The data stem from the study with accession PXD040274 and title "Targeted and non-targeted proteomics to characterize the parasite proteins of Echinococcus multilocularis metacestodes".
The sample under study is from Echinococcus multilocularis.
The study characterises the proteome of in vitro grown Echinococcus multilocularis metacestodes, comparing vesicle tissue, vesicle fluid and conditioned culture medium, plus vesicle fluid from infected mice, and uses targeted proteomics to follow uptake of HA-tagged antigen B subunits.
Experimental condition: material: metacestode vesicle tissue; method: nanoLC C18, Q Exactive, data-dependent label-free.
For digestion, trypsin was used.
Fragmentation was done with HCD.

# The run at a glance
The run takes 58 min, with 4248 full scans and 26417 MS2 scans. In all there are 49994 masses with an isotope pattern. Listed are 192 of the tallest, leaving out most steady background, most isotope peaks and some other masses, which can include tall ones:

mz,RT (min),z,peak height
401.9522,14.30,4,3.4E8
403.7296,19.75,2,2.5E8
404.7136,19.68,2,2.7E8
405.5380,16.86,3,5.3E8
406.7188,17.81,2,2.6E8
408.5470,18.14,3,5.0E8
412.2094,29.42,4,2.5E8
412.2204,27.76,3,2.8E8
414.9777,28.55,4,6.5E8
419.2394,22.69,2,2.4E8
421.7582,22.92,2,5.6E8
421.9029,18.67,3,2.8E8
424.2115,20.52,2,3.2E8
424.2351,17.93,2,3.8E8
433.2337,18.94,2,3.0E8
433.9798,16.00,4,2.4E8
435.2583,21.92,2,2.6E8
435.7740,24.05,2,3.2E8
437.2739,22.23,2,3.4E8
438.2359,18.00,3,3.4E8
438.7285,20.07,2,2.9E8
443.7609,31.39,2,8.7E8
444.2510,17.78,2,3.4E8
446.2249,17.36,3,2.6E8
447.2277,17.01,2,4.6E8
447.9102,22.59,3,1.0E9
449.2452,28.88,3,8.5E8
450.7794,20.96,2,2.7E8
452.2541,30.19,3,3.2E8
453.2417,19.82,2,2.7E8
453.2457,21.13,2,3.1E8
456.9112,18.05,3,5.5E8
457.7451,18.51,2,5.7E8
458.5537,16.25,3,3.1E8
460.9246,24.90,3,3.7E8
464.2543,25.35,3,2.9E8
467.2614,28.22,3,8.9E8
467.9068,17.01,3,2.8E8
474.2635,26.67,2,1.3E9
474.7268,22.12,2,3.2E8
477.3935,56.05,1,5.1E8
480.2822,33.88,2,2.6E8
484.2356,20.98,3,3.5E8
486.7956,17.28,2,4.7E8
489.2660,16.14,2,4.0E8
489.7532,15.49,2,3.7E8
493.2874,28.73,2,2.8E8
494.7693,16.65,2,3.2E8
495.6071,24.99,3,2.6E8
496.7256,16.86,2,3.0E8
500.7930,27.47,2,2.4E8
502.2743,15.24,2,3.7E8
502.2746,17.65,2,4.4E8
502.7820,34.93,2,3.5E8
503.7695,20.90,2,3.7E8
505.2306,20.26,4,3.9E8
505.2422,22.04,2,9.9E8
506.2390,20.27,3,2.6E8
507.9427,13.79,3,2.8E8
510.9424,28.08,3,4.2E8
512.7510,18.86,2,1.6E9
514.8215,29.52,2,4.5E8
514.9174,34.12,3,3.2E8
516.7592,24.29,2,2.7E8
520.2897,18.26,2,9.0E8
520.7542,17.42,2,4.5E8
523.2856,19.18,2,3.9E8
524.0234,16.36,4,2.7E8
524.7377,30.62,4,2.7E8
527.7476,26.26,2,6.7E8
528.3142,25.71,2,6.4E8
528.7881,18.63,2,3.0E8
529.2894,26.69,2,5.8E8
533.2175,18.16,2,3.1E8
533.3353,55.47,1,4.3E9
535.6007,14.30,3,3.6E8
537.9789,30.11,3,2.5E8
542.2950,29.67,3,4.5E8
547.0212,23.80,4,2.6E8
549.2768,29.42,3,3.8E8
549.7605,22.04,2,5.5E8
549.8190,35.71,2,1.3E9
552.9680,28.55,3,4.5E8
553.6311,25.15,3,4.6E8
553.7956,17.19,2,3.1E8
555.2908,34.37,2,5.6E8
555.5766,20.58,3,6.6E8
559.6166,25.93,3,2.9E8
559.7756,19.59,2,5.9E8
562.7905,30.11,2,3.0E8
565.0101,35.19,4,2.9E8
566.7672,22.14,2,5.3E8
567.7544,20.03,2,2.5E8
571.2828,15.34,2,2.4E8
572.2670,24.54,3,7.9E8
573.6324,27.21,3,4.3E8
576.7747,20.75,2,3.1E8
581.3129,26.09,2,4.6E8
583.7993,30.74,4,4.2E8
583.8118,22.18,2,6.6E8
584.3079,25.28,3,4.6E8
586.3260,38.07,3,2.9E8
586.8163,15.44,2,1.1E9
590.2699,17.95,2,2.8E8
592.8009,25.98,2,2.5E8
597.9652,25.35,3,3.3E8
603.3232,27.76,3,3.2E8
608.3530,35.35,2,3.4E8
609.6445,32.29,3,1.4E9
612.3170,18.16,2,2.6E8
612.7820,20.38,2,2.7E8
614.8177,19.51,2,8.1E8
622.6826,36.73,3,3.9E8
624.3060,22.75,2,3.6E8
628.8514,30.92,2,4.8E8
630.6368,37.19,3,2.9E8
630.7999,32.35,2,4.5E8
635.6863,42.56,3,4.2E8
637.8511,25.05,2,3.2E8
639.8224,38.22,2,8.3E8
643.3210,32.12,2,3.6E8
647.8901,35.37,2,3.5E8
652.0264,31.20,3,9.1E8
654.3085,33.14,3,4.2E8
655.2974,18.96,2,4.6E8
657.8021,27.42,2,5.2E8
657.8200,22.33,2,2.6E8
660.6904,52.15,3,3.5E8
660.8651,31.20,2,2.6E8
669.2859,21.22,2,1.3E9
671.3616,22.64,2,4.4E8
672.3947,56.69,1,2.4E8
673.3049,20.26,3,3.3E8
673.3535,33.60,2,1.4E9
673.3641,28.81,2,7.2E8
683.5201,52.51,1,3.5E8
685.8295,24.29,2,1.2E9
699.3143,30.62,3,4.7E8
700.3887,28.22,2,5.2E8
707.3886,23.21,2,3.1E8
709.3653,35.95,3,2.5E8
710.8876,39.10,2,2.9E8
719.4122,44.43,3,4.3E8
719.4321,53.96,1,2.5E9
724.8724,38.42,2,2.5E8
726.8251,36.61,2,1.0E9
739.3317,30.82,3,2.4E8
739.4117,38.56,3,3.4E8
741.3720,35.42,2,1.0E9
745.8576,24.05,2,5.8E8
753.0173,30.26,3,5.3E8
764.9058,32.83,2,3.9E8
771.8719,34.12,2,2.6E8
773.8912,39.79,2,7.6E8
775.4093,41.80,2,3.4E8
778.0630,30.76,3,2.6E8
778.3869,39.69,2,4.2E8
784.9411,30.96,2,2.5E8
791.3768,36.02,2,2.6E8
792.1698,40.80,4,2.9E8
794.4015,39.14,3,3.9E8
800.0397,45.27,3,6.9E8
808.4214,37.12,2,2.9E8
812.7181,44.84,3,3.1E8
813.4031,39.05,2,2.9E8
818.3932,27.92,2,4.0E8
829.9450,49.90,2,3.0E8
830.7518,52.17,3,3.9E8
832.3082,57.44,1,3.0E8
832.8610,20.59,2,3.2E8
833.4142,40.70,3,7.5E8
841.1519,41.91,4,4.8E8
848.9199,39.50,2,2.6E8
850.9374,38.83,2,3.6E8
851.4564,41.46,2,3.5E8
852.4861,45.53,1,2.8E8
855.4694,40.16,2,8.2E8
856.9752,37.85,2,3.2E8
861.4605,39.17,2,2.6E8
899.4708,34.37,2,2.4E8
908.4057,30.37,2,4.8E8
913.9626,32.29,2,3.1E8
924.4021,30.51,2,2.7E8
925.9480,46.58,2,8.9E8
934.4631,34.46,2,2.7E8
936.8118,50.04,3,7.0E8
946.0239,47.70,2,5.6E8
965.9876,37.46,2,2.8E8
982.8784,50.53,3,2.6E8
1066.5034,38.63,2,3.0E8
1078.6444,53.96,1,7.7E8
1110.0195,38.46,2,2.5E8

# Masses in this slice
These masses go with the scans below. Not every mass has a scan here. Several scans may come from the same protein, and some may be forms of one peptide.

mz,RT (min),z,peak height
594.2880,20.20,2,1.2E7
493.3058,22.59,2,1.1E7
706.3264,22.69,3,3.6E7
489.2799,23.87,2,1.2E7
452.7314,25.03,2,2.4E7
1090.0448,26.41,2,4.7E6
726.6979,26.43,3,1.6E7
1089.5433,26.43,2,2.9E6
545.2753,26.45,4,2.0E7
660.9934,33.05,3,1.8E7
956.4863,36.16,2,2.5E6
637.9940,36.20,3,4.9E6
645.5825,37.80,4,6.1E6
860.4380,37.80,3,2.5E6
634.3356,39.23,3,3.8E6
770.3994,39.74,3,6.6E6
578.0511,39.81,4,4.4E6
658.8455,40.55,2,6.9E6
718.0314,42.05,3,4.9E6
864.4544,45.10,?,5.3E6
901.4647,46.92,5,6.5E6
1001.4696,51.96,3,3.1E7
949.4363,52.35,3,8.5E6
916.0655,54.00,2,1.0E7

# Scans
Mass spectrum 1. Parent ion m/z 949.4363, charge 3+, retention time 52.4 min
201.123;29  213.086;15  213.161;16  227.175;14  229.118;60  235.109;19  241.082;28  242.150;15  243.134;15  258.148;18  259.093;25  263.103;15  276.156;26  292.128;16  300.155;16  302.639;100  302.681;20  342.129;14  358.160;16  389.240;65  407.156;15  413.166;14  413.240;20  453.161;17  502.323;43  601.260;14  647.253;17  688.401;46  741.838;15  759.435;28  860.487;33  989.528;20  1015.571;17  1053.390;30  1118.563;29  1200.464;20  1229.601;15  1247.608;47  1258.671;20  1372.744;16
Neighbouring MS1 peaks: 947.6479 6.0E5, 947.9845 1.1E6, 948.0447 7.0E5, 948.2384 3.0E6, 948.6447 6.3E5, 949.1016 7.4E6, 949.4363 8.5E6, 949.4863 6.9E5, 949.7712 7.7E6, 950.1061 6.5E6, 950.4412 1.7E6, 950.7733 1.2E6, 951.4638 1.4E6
Potential peptides:
  LDESSDYQDFLDAVEEETAWILEK at M+1 (almost certain, 99%)
What each peak is:
201.123;29[a2]  213.086;15[?]  213.161;16[?]  227.175;14[internal IL]  229.118;60[b2]  235.109;19[internal DF-28]  241.082;28[internal EE-18]  242.150;15[?]  243.134;15[internal LE]  258.148;18[y2-18]  259.093;25[internal EE]  263.103;15[internal DF]  276.156;26[y2]  292.128;16[internal YQ]  300.155;16[internal LDA]  302.639;100[?]  302.681;20[?]  342.129;14[?]  358.160;16[b3]  389.240;65[y3]  407.156;15[internal DYQ]  413.166;14[?]  413.240;20[?]  453.161;17[internal SSDY]  502.323;43[y4]  601.260;14[?]  647.253;17[b6]  688.401;46[y5]  741.838;15[?]  759.435;28[y6]  860.487;33[y7]  989.528;20[y8]  1015.571;17[?]  1053.390;30[b9]  1118.563;29[y9]  1200.464;20[b10]  1229.601;15[y10-18]  1247.608;47[y10]  1258.671;20[?]  1372.744;16[?]

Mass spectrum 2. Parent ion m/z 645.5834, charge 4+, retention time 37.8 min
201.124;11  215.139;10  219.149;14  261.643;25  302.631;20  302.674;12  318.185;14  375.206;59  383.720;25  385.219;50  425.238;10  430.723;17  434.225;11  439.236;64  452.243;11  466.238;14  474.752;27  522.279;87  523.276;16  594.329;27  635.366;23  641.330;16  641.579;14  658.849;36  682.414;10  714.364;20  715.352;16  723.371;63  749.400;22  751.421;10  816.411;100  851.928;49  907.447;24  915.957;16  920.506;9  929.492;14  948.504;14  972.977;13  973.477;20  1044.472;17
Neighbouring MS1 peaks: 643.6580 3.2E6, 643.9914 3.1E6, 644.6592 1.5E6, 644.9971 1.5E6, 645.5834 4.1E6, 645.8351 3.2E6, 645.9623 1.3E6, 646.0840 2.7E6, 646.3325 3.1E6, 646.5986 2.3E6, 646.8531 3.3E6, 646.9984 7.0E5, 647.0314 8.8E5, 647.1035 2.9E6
Potential peptides:
  RIDHLNQAWEELQTLTANRDR (highly likely, 90%)
What each peak is:
201.124;11[?]  215.139;10[internal TL]  219.149;14[?]  261.643;25[b4^2]  302.631;20[?]  302.674;12[?]  318.185;14[b5^2]  375.206;59[b6^2]  383.720;25[?]  385.219;50[b3]  425.238;10[?]  430.723;17[b7-17^2]  434.225;11[?]  439.236;64[b7^2]  452.243;11[?]  466.238;14[b8-17^2]  474.752;27[b8^2]  522.279;87[b4]  523.276;16[?]  594.329;27[y10^2]  635.366;23[b5]  641.330;16[p-17^4]  641.579;14[p-17^4 iso1]  658.849;36[y11^2]  682.414;10[?]  714.364;20[y6-18]  715.352;16[y6-17]  723.371;63[y12^2]  749.400;22[b6]  751.421;10[?]  816.411;100[y13^2]  851.928;49[y14^2]  907.447;24[y15-17^2]  915.957;16[y15^2]  920.506;9[a8]  929.492;14[?]  948.504;14[b8]  972.977;13[y16^2]  973.477;20[y16^2 iso1]  1044.472;17[?]

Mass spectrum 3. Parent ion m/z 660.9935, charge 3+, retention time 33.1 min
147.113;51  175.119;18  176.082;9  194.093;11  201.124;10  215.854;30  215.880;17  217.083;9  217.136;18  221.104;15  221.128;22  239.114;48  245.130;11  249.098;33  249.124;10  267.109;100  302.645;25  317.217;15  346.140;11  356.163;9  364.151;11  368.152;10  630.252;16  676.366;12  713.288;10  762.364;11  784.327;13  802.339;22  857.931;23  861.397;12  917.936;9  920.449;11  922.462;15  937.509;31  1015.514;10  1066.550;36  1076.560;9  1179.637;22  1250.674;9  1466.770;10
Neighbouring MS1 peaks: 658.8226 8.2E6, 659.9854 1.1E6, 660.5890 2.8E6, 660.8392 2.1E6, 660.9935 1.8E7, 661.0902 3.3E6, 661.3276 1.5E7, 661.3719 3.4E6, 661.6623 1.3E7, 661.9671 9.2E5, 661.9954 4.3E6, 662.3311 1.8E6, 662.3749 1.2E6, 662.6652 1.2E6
Potential peptides:
  HETFDTALESFRTEGIK (almost certain, 99%)
What each peak is:
147.113;51[y1]  175.119;18[?]  176.082;9[?]  194.093;11[?]  201.124;10[?]  215.854;30[?]  215.880;17[?]  217.083;9[internal DT]  217.136;18[?]  221.104;15[?]  221.128;22[internal TF-28]  239.114;48[a2]  245.130;11[?]  249.098;33[b2-18]  249.124;10[internal TF]  267.109;100[b2]  302.645;25[?]  317.217;15[y3]  346.140;11[internal TFD-18]  356.163;9[?]  364.151;11[internal TFD]  368.152;10[b3]  630.252;16[b5]  676.366;12[y12^2]  713.288;10[b6-18]  762.364;11[?]  784.327;13[b7-18]  802.339;22[b7]  857.931;23[y15^2]  861.397;12[b15^2]  917.936;9[b16^2]  920.449;11[?]  922.462;15[y16^2]  937.509;31[y8]  1015.514;10[?]  1066.550;36[y9]  1076.560;9[?]  1179.637;22[y10]  1250.674;9[y11]  1466.770;10[y13]

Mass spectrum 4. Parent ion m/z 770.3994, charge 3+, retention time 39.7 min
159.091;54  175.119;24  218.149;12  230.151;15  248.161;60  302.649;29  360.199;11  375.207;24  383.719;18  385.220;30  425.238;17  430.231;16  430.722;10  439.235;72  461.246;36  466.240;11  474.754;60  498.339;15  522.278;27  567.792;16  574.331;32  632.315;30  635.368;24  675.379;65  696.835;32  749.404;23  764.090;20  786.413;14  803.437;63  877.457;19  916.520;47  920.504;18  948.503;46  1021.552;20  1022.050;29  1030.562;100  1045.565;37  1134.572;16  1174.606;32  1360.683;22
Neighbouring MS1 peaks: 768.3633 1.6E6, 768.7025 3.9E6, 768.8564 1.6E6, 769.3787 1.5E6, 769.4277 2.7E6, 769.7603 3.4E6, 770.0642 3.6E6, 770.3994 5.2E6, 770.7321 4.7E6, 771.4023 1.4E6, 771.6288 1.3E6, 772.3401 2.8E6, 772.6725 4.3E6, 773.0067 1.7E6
Potential peptides:
  RIDHLNQAWEELQTLTANR at M+1 (almost certain, 99%)
What each peak is:
159.091;54[imm(W)]  175.119;24[y1]  218.149;12[?]  230.151;15[?]  248.161;60[?]  302.649;29[?]  360.199;11[y3]  375.207;24[b6^2]  383.719;18[?]  385.220;30[b3]  425.238;17[?]  430.231;16[b7-18^2]  430.722;10[b7-17^2]  439.235;72[b7^2]  461.246;36[y4]  466.240;11[b8-17^2]  474.754;60[b8^2]  498.339;15[?]  522.278;27[b4]  567.792;16[b9^2]  574.331;32[y5]  632.315;30[b10^2]  635.368;24[b5]  675.379;65[y6]  696.835;32[b11^2]  749.404;23[b6]  764.090;20[?]  786.413;14[y7-17]  803.437;63[y7]  877.457;19[b7]  916.520;47[y8]  920.504;18[a8]  948.503;46[b8]  1021.552;20[?]  1022.050;29[?]  1030.562;100[?]  1045.565;37[y9]  1134.572;16[b9]  1174.606;32[y10]  1360.683;22[y11]

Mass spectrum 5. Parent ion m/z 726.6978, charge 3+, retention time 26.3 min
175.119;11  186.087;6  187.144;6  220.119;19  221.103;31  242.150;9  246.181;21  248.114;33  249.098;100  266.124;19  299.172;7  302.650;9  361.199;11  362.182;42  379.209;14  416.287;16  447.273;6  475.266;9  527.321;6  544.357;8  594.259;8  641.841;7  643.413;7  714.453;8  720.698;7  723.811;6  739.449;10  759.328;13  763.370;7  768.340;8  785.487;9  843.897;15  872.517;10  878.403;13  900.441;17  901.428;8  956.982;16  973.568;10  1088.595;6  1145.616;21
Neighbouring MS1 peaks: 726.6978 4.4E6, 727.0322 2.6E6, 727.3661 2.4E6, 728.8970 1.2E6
Potential peptides:
  QHLLSSDDHGDTSAAVQGLVK (almost certain, 99%)
What each peak is:
175.119;11[?]  186.087;6[internal QG]  187.144;6[?]  220.119;19[?]  221.103;31[?]  242.150;9[internal AAV]  246.181;21[y2]  248.114;33[b2-18]  249.098;100[b2-17]  266.124;19[b2]  299.172;7[internal AVQ]  302.650;9[?]  361.199;11[b3-18]  362.182;42[b3-17]  379.209;14[b3]  416.287;16[y4]  447.273;6[?]  475.266;9[b4-17]  527.321;6[y5-17]  544.357;8[?]  594.259;8[b11-18^2]  641.841;7[y13^2]  643.413;7[y6]  714.453;8[y7]  720.698;7[p-18^3]  723.811;6[b14-18^2]  739.449;10[?]  759.328;13[b15-18^2]  763.370;7[b7-18]  768.340;8[b15^2]  785.487;9[y8]  843.897;15[y17^2]  872.517;10[y9]  878.403;13[b8-18]  900.441;17[y18^2]  901.428;8[?]  956.982;16[y19^2]  973.568;10[y10]  1088.595;6[y11]  1145.616;21[y12]

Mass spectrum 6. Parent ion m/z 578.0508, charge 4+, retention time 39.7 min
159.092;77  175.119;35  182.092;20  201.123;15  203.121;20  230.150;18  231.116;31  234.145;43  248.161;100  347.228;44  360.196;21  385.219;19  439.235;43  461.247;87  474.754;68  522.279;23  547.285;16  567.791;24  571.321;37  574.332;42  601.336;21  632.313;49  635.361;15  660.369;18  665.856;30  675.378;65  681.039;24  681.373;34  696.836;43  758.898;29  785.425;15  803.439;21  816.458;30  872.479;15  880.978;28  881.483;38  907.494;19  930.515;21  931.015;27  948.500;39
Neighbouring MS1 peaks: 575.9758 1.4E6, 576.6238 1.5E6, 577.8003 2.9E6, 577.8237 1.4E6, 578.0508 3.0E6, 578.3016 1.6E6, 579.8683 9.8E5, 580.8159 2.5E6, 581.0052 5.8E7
Potential peptides:
  RIDHLNQAWEELQTLTANR at M+1 (almost certain, 99%)
What each peak is:
159.092;77[imm(W)]  175.119;35[y1]  182.092;20[?]  201.123;15[?]  203.121;20[?]  230.150;18[?]  231.116;31[?]  234.145;43[?]  248.161;100[?]  347.228;44[?]  360.196;21[y3]  385.219;19[b3]  439.235;43[b7^2]  461.247;87[y4]  474.754;68[b8^2]  522.279;23[b4]  547.285;16[?]  567.791;24[b9^2]  571.321;37[?]  574.332;42[y5]  601.336;21[?]  632.313;49[b10^2]  635.361;15[b5]  660.369;18[?]  665.856;30[?]  675.378;65[y6]  681.039;24[?]  681.373;34[?]  696.836;43[b11^2]  758.898;29[?]  785.425;15[y7-18]  803.439;21[y7]  816.458;30[?]  872.479;15[?]  880.978;28[?]  881.483;38[?]  907.494;19[?]  930.515;21[?]  931.015;27[?]  948.500;39[b8]

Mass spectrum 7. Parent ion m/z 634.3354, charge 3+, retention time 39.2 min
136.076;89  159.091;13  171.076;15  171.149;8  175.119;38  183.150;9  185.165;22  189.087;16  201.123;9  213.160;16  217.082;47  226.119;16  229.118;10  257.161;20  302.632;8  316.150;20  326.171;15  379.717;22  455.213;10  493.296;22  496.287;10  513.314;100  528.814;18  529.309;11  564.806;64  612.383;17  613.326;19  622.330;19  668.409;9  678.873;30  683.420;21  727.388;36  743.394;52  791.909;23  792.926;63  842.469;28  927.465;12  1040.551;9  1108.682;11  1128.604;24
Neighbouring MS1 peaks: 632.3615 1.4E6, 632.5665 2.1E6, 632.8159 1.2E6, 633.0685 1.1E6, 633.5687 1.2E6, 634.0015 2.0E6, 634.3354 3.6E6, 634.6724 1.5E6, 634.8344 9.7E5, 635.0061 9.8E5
Potential peptides:
  TDVVELWIADREAQVR at M+1 (highly likely, 90%)
What each peak is:
136.076;89[?]  159.091;13[imm(W)]  171.076;15[?]  171.149;8[?]  175.119;38[y1]  183.150;9[?]  185.165;22[?]  189.087;16[a2]  201.123;9[internal VE-28]  213.160;16[?]  217.082;47[b2]  226.119;16[?]  229.118;10[internal VE]  257.161;20[y2-17]  302.632;8[?]  316.150;20[b3]  326.171;15[?]  379.717;22[y6^2]  455.213;10[?]  493.296;22[?]  496.287;10[?]  513.314;100[?]  528.814;18[?]  529.309;11[?]  564.806;64[?]  612.383;17[?]  613.326;19[y10-18^2]  622.330;19[y10^2]  668.409;9[?]  678.873;30[y11^2]  683.420;21[?]  727.388;36[?]  743.394;52[y12^2]  791.909;23[?]  792.926;63[y13^2]  842.469;28[y14^2]  927.465;12[y8-17]  1040.551;9[y9-17]  1108.682;11[?]  1128.604;24[?]

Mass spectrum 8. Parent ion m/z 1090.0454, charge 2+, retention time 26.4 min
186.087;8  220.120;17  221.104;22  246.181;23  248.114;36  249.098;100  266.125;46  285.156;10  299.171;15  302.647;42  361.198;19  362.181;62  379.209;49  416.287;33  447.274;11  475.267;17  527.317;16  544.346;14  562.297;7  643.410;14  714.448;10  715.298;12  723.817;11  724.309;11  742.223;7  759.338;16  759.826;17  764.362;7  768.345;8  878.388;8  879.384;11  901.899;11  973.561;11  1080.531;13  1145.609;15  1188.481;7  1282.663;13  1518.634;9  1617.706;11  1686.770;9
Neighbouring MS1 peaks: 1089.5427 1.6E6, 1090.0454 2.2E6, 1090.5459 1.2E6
Potential peptides:
  QHLLSSDDHGDTSAAVQGLVK at M+1 (almost certain, 99%)
What each peak is:
186.087;8[internal QG]  220.120;17[?]  221.104;22[?]  246.181;23[y2]  248.114;36[b2-18]  249.098;100[b2-17]  266.125;46[b2]  285.156;10[internal VQG]  299.171;15[internal AVQ]  302.647;42[?]  361.198;19[b3-18]  362.181;62[b3-17]  379.209;49[b3]  416.287;33[y4]  447.274;11[?]  475.267;17[b4-17]  527.317;16[y5-17]  544.346;14[y5]  562.297;7[b5-17]  643.410;14[y6]  714.448;10[y7]  715.298;12[?]  723.817;11[b14-18^2]  724.309;11[b14-17^2]  742.223;7[?]  759.338;16[b15-18^2]  759.826;17[b15-17^2]  764.362;7[b7-17]  768.345;8[b15^2]  878.388;8[b8-18]  879.384;11[b8-17]  901.899;11[b18-17^2]  973.561;11[y10]  1080.531;13[p-18^2]  1145.609;15[y12]  1188.481;7[b11-17]  1282.663;13[y13]  1518.634;9[b15-17]  1617.706;11[b16-17]  1686.770;9[y17]

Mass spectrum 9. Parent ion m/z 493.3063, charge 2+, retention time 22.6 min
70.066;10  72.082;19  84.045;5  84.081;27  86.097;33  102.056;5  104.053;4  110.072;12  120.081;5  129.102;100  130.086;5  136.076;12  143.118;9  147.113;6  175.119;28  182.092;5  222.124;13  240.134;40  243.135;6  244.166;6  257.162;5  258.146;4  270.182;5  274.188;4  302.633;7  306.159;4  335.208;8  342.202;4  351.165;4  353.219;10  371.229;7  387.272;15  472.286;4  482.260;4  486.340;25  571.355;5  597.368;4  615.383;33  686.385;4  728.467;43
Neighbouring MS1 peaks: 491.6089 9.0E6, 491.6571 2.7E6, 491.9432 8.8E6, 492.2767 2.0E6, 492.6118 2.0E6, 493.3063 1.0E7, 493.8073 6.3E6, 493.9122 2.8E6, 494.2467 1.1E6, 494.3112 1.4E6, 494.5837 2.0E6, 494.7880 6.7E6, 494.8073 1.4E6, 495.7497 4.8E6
Potential peptides:
  EKLEVLVR (almost certain, 99%)
What each peak is:
70.066;10[?]  72.082;19[imm(V)]  84.045;5[imm(E-18)]  84.081;27[imm(K-17)]  86.097;33[imm(L/I)]  102.056;5[a1]  104.053;4[?]  110.072;12[?]  120.081;5[?]  129.102;100[?]  130.086;5[?]  136.076;12[?]  143.118;9[?]  147.113;6[?]  175.119;28[y1]  182.092;5[?]  222.124;13[?]  240.134;40[b2-18]  243.135;6[internal LE]  244.166;6[?]  257.162;5[y2-17]  258.146;4[b2]  270.182;5[?]  274.188;4[y2]  302.633;7[?]  306.159;4[?]  335.208;8[?]  342.202;4[internal LEV]  351.165;4[?]  353.219;10[b3-18]  371.229;7[b3]  387.272;15[y3]  472.286;4[?]  482.260;4[b4-18]  486.340;25[y4]  571.355;5[?]  597.368;4[y5-18]  615.383;33[y5]  686.385;4[?]  728.467;43[y6]

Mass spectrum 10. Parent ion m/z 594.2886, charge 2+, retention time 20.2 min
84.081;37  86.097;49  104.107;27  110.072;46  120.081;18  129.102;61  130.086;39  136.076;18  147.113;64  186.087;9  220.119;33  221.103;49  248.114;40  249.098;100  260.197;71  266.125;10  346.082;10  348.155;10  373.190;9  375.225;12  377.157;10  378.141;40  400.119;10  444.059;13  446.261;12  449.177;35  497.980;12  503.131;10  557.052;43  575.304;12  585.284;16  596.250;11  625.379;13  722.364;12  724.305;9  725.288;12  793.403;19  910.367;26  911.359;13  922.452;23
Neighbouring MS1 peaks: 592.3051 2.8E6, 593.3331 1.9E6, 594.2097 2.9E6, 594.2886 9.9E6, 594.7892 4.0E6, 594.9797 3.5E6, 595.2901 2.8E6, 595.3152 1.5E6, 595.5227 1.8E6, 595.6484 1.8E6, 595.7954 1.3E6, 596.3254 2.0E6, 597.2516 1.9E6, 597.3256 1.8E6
Potential peptides:
  QHEAFEADLK (almost certain, 99%)
What each peak is:
84.081;37[imm(K-17)]  86.097;49[imm(L/I)]  104.107;27[?]  110.072;46[imm(H)]  120.081;18[imm(F)]  129.102;61[y1-18]  130.086;39[y1-17]  136.076;18[?]  147.113;64[y1]  186.087;9[?]  220.119;33[?]  221.103;49[?]  248.114;40[b2-18]  249.098;100[b2-17]  260.197;71[y2]  266.125;10[b2]  346.082;10[?]  348.155;10[internal EAF]  373.190;9[?]  375.225;12[y3]  377.157;10[b3-18]  378.141;40[b3-17]  400.119;10[?]  444.059;13[?]  446.261;12[y4]  449.177;35[b4-17]  497.980;12[?]  503.131;10[?]  557.052;43[?]  575.304;12[y5]  585.284;16[p-18^2]  596.250;11[b5-17]  625.379;13[?]  722.364;12[?]  724.305;9[b6-18]  725.288;12[b6-17]  793.403;19[y7]  910.367;26[b8-18]  911.359;13[b8-17]  922.452;23[y8]

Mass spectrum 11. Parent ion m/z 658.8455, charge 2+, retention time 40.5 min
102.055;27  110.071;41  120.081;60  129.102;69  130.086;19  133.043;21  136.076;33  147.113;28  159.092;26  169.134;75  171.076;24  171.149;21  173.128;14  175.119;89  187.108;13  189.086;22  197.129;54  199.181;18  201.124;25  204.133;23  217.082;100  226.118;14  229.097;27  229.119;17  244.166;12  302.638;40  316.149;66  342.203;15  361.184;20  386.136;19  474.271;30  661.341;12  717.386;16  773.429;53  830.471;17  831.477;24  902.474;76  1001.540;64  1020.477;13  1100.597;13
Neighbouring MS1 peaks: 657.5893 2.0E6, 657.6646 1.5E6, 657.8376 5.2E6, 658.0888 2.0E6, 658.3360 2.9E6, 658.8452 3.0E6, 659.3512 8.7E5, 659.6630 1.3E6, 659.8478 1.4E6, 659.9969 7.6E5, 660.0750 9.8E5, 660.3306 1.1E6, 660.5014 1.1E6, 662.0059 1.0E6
Potential peptides:
  TDVVELWIADR (almost certain, 99%)
What each peak is:
102.055;27[imm(E)]  110.071;41[?]  120.081;60[?]  129.102;69[?]  130.086;19[?]  133.043;21[?]  136.076;33[?]  147.113;28[?]  159.092;26[imm(W)]  169.134;75[?]  171.076;24[?]  171.149;21[?]  173.128;14[?]  175.119;89[y1]  187.108;13[?]  189.086;22[a2]  197.129;54[?]  199.181;18[?]  201.124;25[internal VE-28]  204.133;23[?]  217.082;100[b2]  226.118;14[?]  229.097;27[?]  229.119;17[internal VE]  244.166;12[?]  302.638;40[?]  316.149;66[b3]  342.203;15[internal VEL]  361.184;20[y3]  386.136;19[?]  474.271;30[y4]  661.341;12[?]  717.386;16[?]  773.429;53[y6]  830.471;17[?]  831.477;24[?]  902.474;76[y7]  1001.540;64[y8]  1020.477;13[?]  1100.597;13[?]

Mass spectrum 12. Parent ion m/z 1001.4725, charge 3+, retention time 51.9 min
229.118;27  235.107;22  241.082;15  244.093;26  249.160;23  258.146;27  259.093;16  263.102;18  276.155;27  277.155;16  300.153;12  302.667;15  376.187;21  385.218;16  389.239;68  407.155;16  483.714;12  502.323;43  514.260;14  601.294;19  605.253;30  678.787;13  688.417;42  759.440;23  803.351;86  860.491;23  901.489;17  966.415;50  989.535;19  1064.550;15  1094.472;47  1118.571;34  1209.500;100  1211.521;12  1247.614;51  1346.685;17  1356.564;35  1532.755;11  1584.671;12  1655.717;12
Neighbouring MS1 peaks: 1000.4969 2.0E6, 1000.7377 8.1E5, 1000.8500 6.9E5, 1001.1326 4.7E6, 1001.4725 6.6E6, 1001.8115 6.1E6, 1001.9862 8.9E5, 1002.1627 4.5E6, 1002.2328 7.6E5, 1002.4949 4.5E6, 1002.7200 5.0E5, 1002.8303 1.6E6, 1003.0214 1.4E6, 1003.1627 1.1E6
Potential peptides:
  RLDESSDYQDFLDAVEEETAWILEK at M+1 (almost certain, 99%)
What each peak is:
229.118;27[internal LD]  235.107;22[internal DF-28]  241.082;15[internal EE-18]  244.093;26[internal QD]  249.160;23[?]  258.146;27[y2-18]  259.093;16[internal EE]  263.102;18[internal DF]  276.155;27[y2]  277.155;16[?]  300.153;12[internal LDA]  302.667;15[?]  376.187;21[internal DFL]  385.218;16[b3]  389.239;68[y3]  407.155;16[internal DYQ]  483.714;12[b8^2]  502.323;43[y4]  514.260;14[b4]  601.294;19[b5]  605.253;30[b10^2]  678.787;13[b11^2]  688.417;42[?]  759.440;23[y6]  803.351;86[b7]  860.491;23[y7]  901.489;17[?]  966.415;50[b8]  989.535;19[y8]  1064.550;15[?]  1094.472;47[b9]  1118.571;34[y9]  1209.500;100[b10]  1211.521;12[?]  1247.614;51[y10]  1346.685;17[y11]  1356.564;35[b11]  1532.755;11[y13]  1584.671;12[b13]  1655.717;12[b14]

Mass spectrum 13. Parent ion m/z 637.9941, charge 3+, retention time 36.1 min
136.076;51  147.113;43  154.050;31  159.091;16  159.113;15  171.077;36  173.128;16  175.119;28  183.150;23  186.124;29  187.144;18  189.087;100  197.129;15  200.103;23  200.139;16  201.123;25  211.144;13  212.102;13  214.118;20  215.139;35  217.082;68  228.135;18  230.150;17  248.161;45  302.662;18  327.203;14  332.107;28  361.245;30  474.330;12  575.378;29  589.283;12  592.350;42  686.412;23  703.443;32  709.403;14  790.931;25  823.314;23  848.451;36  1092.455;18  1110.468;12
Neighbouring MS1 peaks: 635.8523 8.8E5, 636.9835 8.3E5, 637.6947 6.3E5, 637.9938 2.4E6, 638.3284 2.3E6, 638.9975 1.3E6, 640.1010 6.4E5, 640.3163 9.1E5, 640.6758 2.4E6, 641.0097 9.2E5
Potential peptides:
  SEDYGRDLSSVQTLLTK (almost certain, 99%)
What each peak is:
136.076;51[imm(Y)]  147.113;43[y1]  154.050;31[?]  159.091;16[?]  159.113;15[?]  171.077;36[?]  173.128;16[internal LS-28]  175.119;28[?]  183.150;23[?]  186.124;29[?]  187.144;18[internal TL-28]  189.087;100[a2]  197.129;15[internal TL-18]  200.103;23[?]  200.139;16[internal VQ-28]  201.123;25[internal LS]  211.144;13[?]  212.102;13[?]  214.118;20[?]  215.139;35[internal TL]  217.082;68[b2]  228.135;18[internal VQ]  230.150;17[y2-18]  248.161;45[y2]  302.662;18[?]  327.203;14[?]  332.107;28[b3]  361.245;30[y3]  474.330;12[y4]  575.378;29[y5]  589.283;12[?]  592.350;42[?]  686.412;23[y6-17]  703.443;32[y6]  709.403;14[y13^2]  790.931;25[y14^2]  823.314;23[b7]  848.451;36[y15^2]  1092.455;18[b10-18]  1110.468;12[b10]

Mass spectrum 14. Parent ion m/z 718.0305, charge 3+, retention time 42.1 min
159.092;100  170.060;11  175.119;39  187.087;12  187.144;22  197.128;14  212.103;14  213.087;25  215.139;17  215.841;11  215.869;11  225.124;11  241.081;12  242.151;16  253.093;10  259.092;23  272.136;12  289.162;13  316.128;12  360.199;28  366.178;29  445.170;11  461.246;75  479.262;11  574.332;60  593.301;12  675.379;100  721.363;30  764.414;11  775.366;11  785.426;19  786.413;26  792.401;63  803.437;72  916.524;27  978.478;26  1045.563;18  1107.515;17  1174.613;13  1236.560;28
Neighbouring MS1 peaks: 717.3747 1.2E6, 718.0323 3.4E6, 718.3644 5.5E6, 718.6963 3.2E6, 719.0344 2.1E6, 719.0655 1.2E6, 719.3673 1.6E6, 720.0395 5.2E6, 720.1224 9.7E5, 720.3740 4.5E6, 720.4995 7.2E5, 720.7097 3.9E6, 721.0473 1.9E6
Potential peptides:
  IDHLNQAWEELQTLTANR (almost certain, 99%)
What each peak is:
159.092;100[imm(W)]  170.060;11[?]  175.119;39[y1]  187.087;12[?]  187.144;22[internal TL-28]  197.128;14[internal TL-18]  212.103;14[?]  213.087;25[?]  215.139;17[internal TL]  215.841;11[?]  215.869;11[?]  225.124;11[?]  241.081;12[internal EE-18]  242.151;16[internal LQ]  253.093;10[internal DH]  259.092;23[internal EE]  272.136;12[y2-17]  289.162;13[y2]  316.128;12[internal WE]  360.199;28[y3]  366.178;29[b3]  445.170;11[internal WEE]  461.246;75[y4]  479.262;11[b4]  574.332;60[y5]  593.301;12[b5]  675.379;100[y6]  721.363;30[b6]  764.414;11[?]  775.366;11[b7-17]  785.426;19[y7-18]  786.413;26[y7-17]  792.401;63[b7]  803.437;72[y7]  916.524;27[y8]  978.478;26[b8]  1045.563;18[y9]  1107.515;17[b9]  1174.613;13[y10]  1236.560;28[b10]

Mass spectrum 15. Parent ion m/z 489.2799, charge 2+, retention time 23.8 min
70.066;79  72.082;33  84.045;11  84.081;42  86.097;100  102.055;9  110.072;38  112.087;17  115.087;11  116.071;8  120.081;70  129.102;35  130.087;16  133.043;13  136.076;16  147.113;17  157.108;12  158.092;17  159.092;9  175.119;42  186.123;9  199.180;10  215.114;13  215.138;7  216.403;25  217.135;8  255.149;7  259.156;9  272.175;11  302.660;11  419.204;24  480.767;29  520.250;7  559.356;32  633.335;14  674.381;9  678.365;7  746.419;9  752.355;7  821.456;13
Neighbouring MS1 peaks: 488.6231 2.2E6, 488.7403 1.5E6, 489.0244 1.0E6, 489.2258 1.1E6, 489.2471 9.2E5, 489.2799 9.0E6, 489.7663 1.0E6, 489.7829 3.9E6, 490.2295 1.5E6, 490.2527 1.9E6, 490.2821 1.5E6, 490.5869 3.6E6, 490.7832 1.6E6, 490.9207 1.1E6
Potential peptides:
  RFDTLIGR (almost certain, 99%)
What each peak is:
70.066;79[?]  72.082;33[?]  84.045;11[?]  84.081;42[?]  86.097;100[imm(L/I)]  102.055;9[?]  110.072;38[?]  112.087;17[imm(R-17)]  115.087;11[?]  116.071;8[?]  120.081;70[imm(F)]  129.102;35[?]  130.087;16[?]  133.043;13[?]  136.076;16[?]  147.113;17[?]  157.108;12[y1-18]  158.092;17[y1-17]  159.092;9[?]  175.119;42[y1]  186.123;9[?]  199.180;10[?]  215.114;13[y2-17]  215.138;7[internal TL]  216.403;25[?]  217.135;8[?]  255.149;7[?]  259.156;9[?]  272.175;11[?]  302.660;11[?]  419.204;24[b3]  480.767;29[p-17^2]  520.250;7[b4]  559.356;32[y5]  633.335;14[b5]  674.381;9[y6]  678.365;7[?]  746.419;9[b6]  752.355;7[?]  821.456;13[y7]

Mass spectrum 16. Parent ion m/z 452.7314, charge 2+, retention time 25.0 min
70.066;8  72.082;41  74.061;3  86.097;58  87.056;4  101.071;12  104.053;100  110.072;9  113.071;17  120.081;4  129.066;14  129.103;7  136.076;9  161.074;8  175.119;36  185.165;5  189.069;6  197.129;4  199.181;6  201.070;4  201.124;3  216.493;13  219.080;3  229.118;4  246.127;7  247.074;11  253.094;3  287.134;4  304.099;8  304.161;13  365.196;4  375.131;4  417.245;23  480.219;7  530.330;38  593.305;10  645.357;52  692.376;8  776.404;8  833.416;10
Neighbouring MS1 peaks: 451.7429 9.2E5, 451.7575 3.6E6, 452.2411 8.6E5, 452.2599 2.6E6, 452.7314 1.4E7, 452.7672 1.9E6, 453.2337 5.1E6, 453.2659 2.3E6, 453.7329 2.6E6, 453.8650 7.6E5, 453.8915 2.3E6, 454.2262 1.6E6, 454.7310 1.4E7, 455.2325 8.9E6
Potential peptides:
  AGMDLIER (almost certain, 99%)
What each peak is:
70.066;8[?]  72.082;41[?]  74.061;3[?]  86.097;58[imm(L/I)]  87.056;4[?]  101.071;12[a2]  104.053;100[imm(M)]  110.072;9[?]  113.071;17[?]  120.081;4[?]  129.066;14[b2]  129.103;7[?]  136.076;9[?]  161.074;8[internal GM-28]  175.119;36[y1]  185.165;5[?]  189.069;6[internal GM]  197.129;4[?]  199.181;6[?]  201.070;4[?]  201.124;3[internal DL-28]  216.493;13[?]  219.080;3[internal MD-28]  229.118;4[internal DL]  246.127;7[?]  247.074;11[internal MD]  253.094;3[?]  287.134;4[y2-17]  304.099;8[?]  304.161;13[y2]  365.196;4[?]  375.131;4[b4]  417.245;23[y3]  480.219;7[?]  530.330;38[y4]  593.305;10[?]  645.357;52[y5]  692.376;8[?]  776.404;8[y6]  833.416;10[y7]

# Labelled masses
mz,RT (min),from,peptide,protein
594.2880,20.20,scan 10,QHEAFEADLK,Spectrin alpha actinin (A0A087VZH0)
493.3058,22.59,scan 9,EKLEVLVR,Spectrin alpha actinin (A0A087VZH0)
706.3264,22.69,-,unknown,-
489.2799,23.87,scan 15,RFDTLIGR,Spectrin alpha actinin (A0A087VZH0)
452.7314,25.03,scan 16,AGMDLIER,Spectrin alpha actinin (A0A087VZH0)
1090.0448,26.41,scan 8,QHLLSSDDHGDTSAAVQGLVK at M+1,Spectrin alpha actinin (A0A087VZH0)
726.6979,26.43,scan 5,QHLLSSDDHGDTSAAVQGLVK,Spectrin alpha actinin (A0A087VZH0)
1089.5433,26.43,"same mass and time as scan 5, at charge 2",QHLLSSDDHGDTSAAVQGLVK,Spectrin alpha actinin (A0A087VZH0)
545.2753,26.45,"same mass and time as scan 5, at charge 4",QHLLSSDDHGDTSAAVQGLVK,Spectrin alpha actinin (A0A087VZH0)
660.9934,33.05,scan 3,HETFDTALESFRTEGIK,Spectrin alpha actinin (A0A087VZH0)
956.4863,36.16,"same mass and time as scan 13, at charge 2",SEDYGRDLSSVQTLLTK,Spectrin alpha actinin (A0A087VZH0)
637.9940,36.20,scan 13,SEDYGRDLSSVQTLLTK,Spectrin alpha actinin (A0A087VZH0)
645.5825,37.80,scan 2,RIDHLNQAWEELQTLTANRDR,Spectrin alpha actinin (A0A087VZH0)
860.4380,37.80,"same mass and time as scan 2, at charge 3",RIDHLNQAWEELQTLTANRDR,Spectrin alpha actinin (A0A087VZH0)
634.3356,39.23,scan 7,TDVVELWIADREAQVR at M+1,Spectrin alpha actinin (A0A087VZH0)
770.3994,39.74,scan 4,RIDHLNQAWEELQTLTANR at M+1,Spectrin alpha actinin (A0A087VZH0)
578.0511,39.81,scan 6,RIDHLNQAWEELQTLTANR at M+1,Spectrin alpha actinin (A0A087VZH0)
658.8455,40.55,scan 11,TDVVELWIADR,Spectrin alpha actinin (A0A087VZH0)
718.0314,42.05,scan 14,IDHLNQAWEELQTLTANR,Spectrin alpha actinin (A0A087VZH0)
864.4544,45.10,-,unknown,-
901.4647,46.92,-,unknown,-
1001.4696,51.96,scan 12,RLDESSDYQDFLDAVEEETAWILEK at M+1,Spectrin alpha actinin (A0A087VZH0)
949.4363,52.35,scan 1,LDESSDYQDFLDAVEEETAWILEK at M+1,Spectrin alpha actinin (A0A087VZH0)
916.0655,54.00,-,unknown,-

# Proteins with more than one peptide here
- Scans 1, 2, 3, 4, 5, 6, 7, 8, 9, 10, 11, 12, 13, 14, 15 and 16: 14 peptides of Spectrin alpha actinin (EmuJ_000151600, A0A087VZH0). These scans cover residues 1807-1883, 1895-1902, 1919-1926, 1948-1997 and 2020-2027 of its 2430 residues.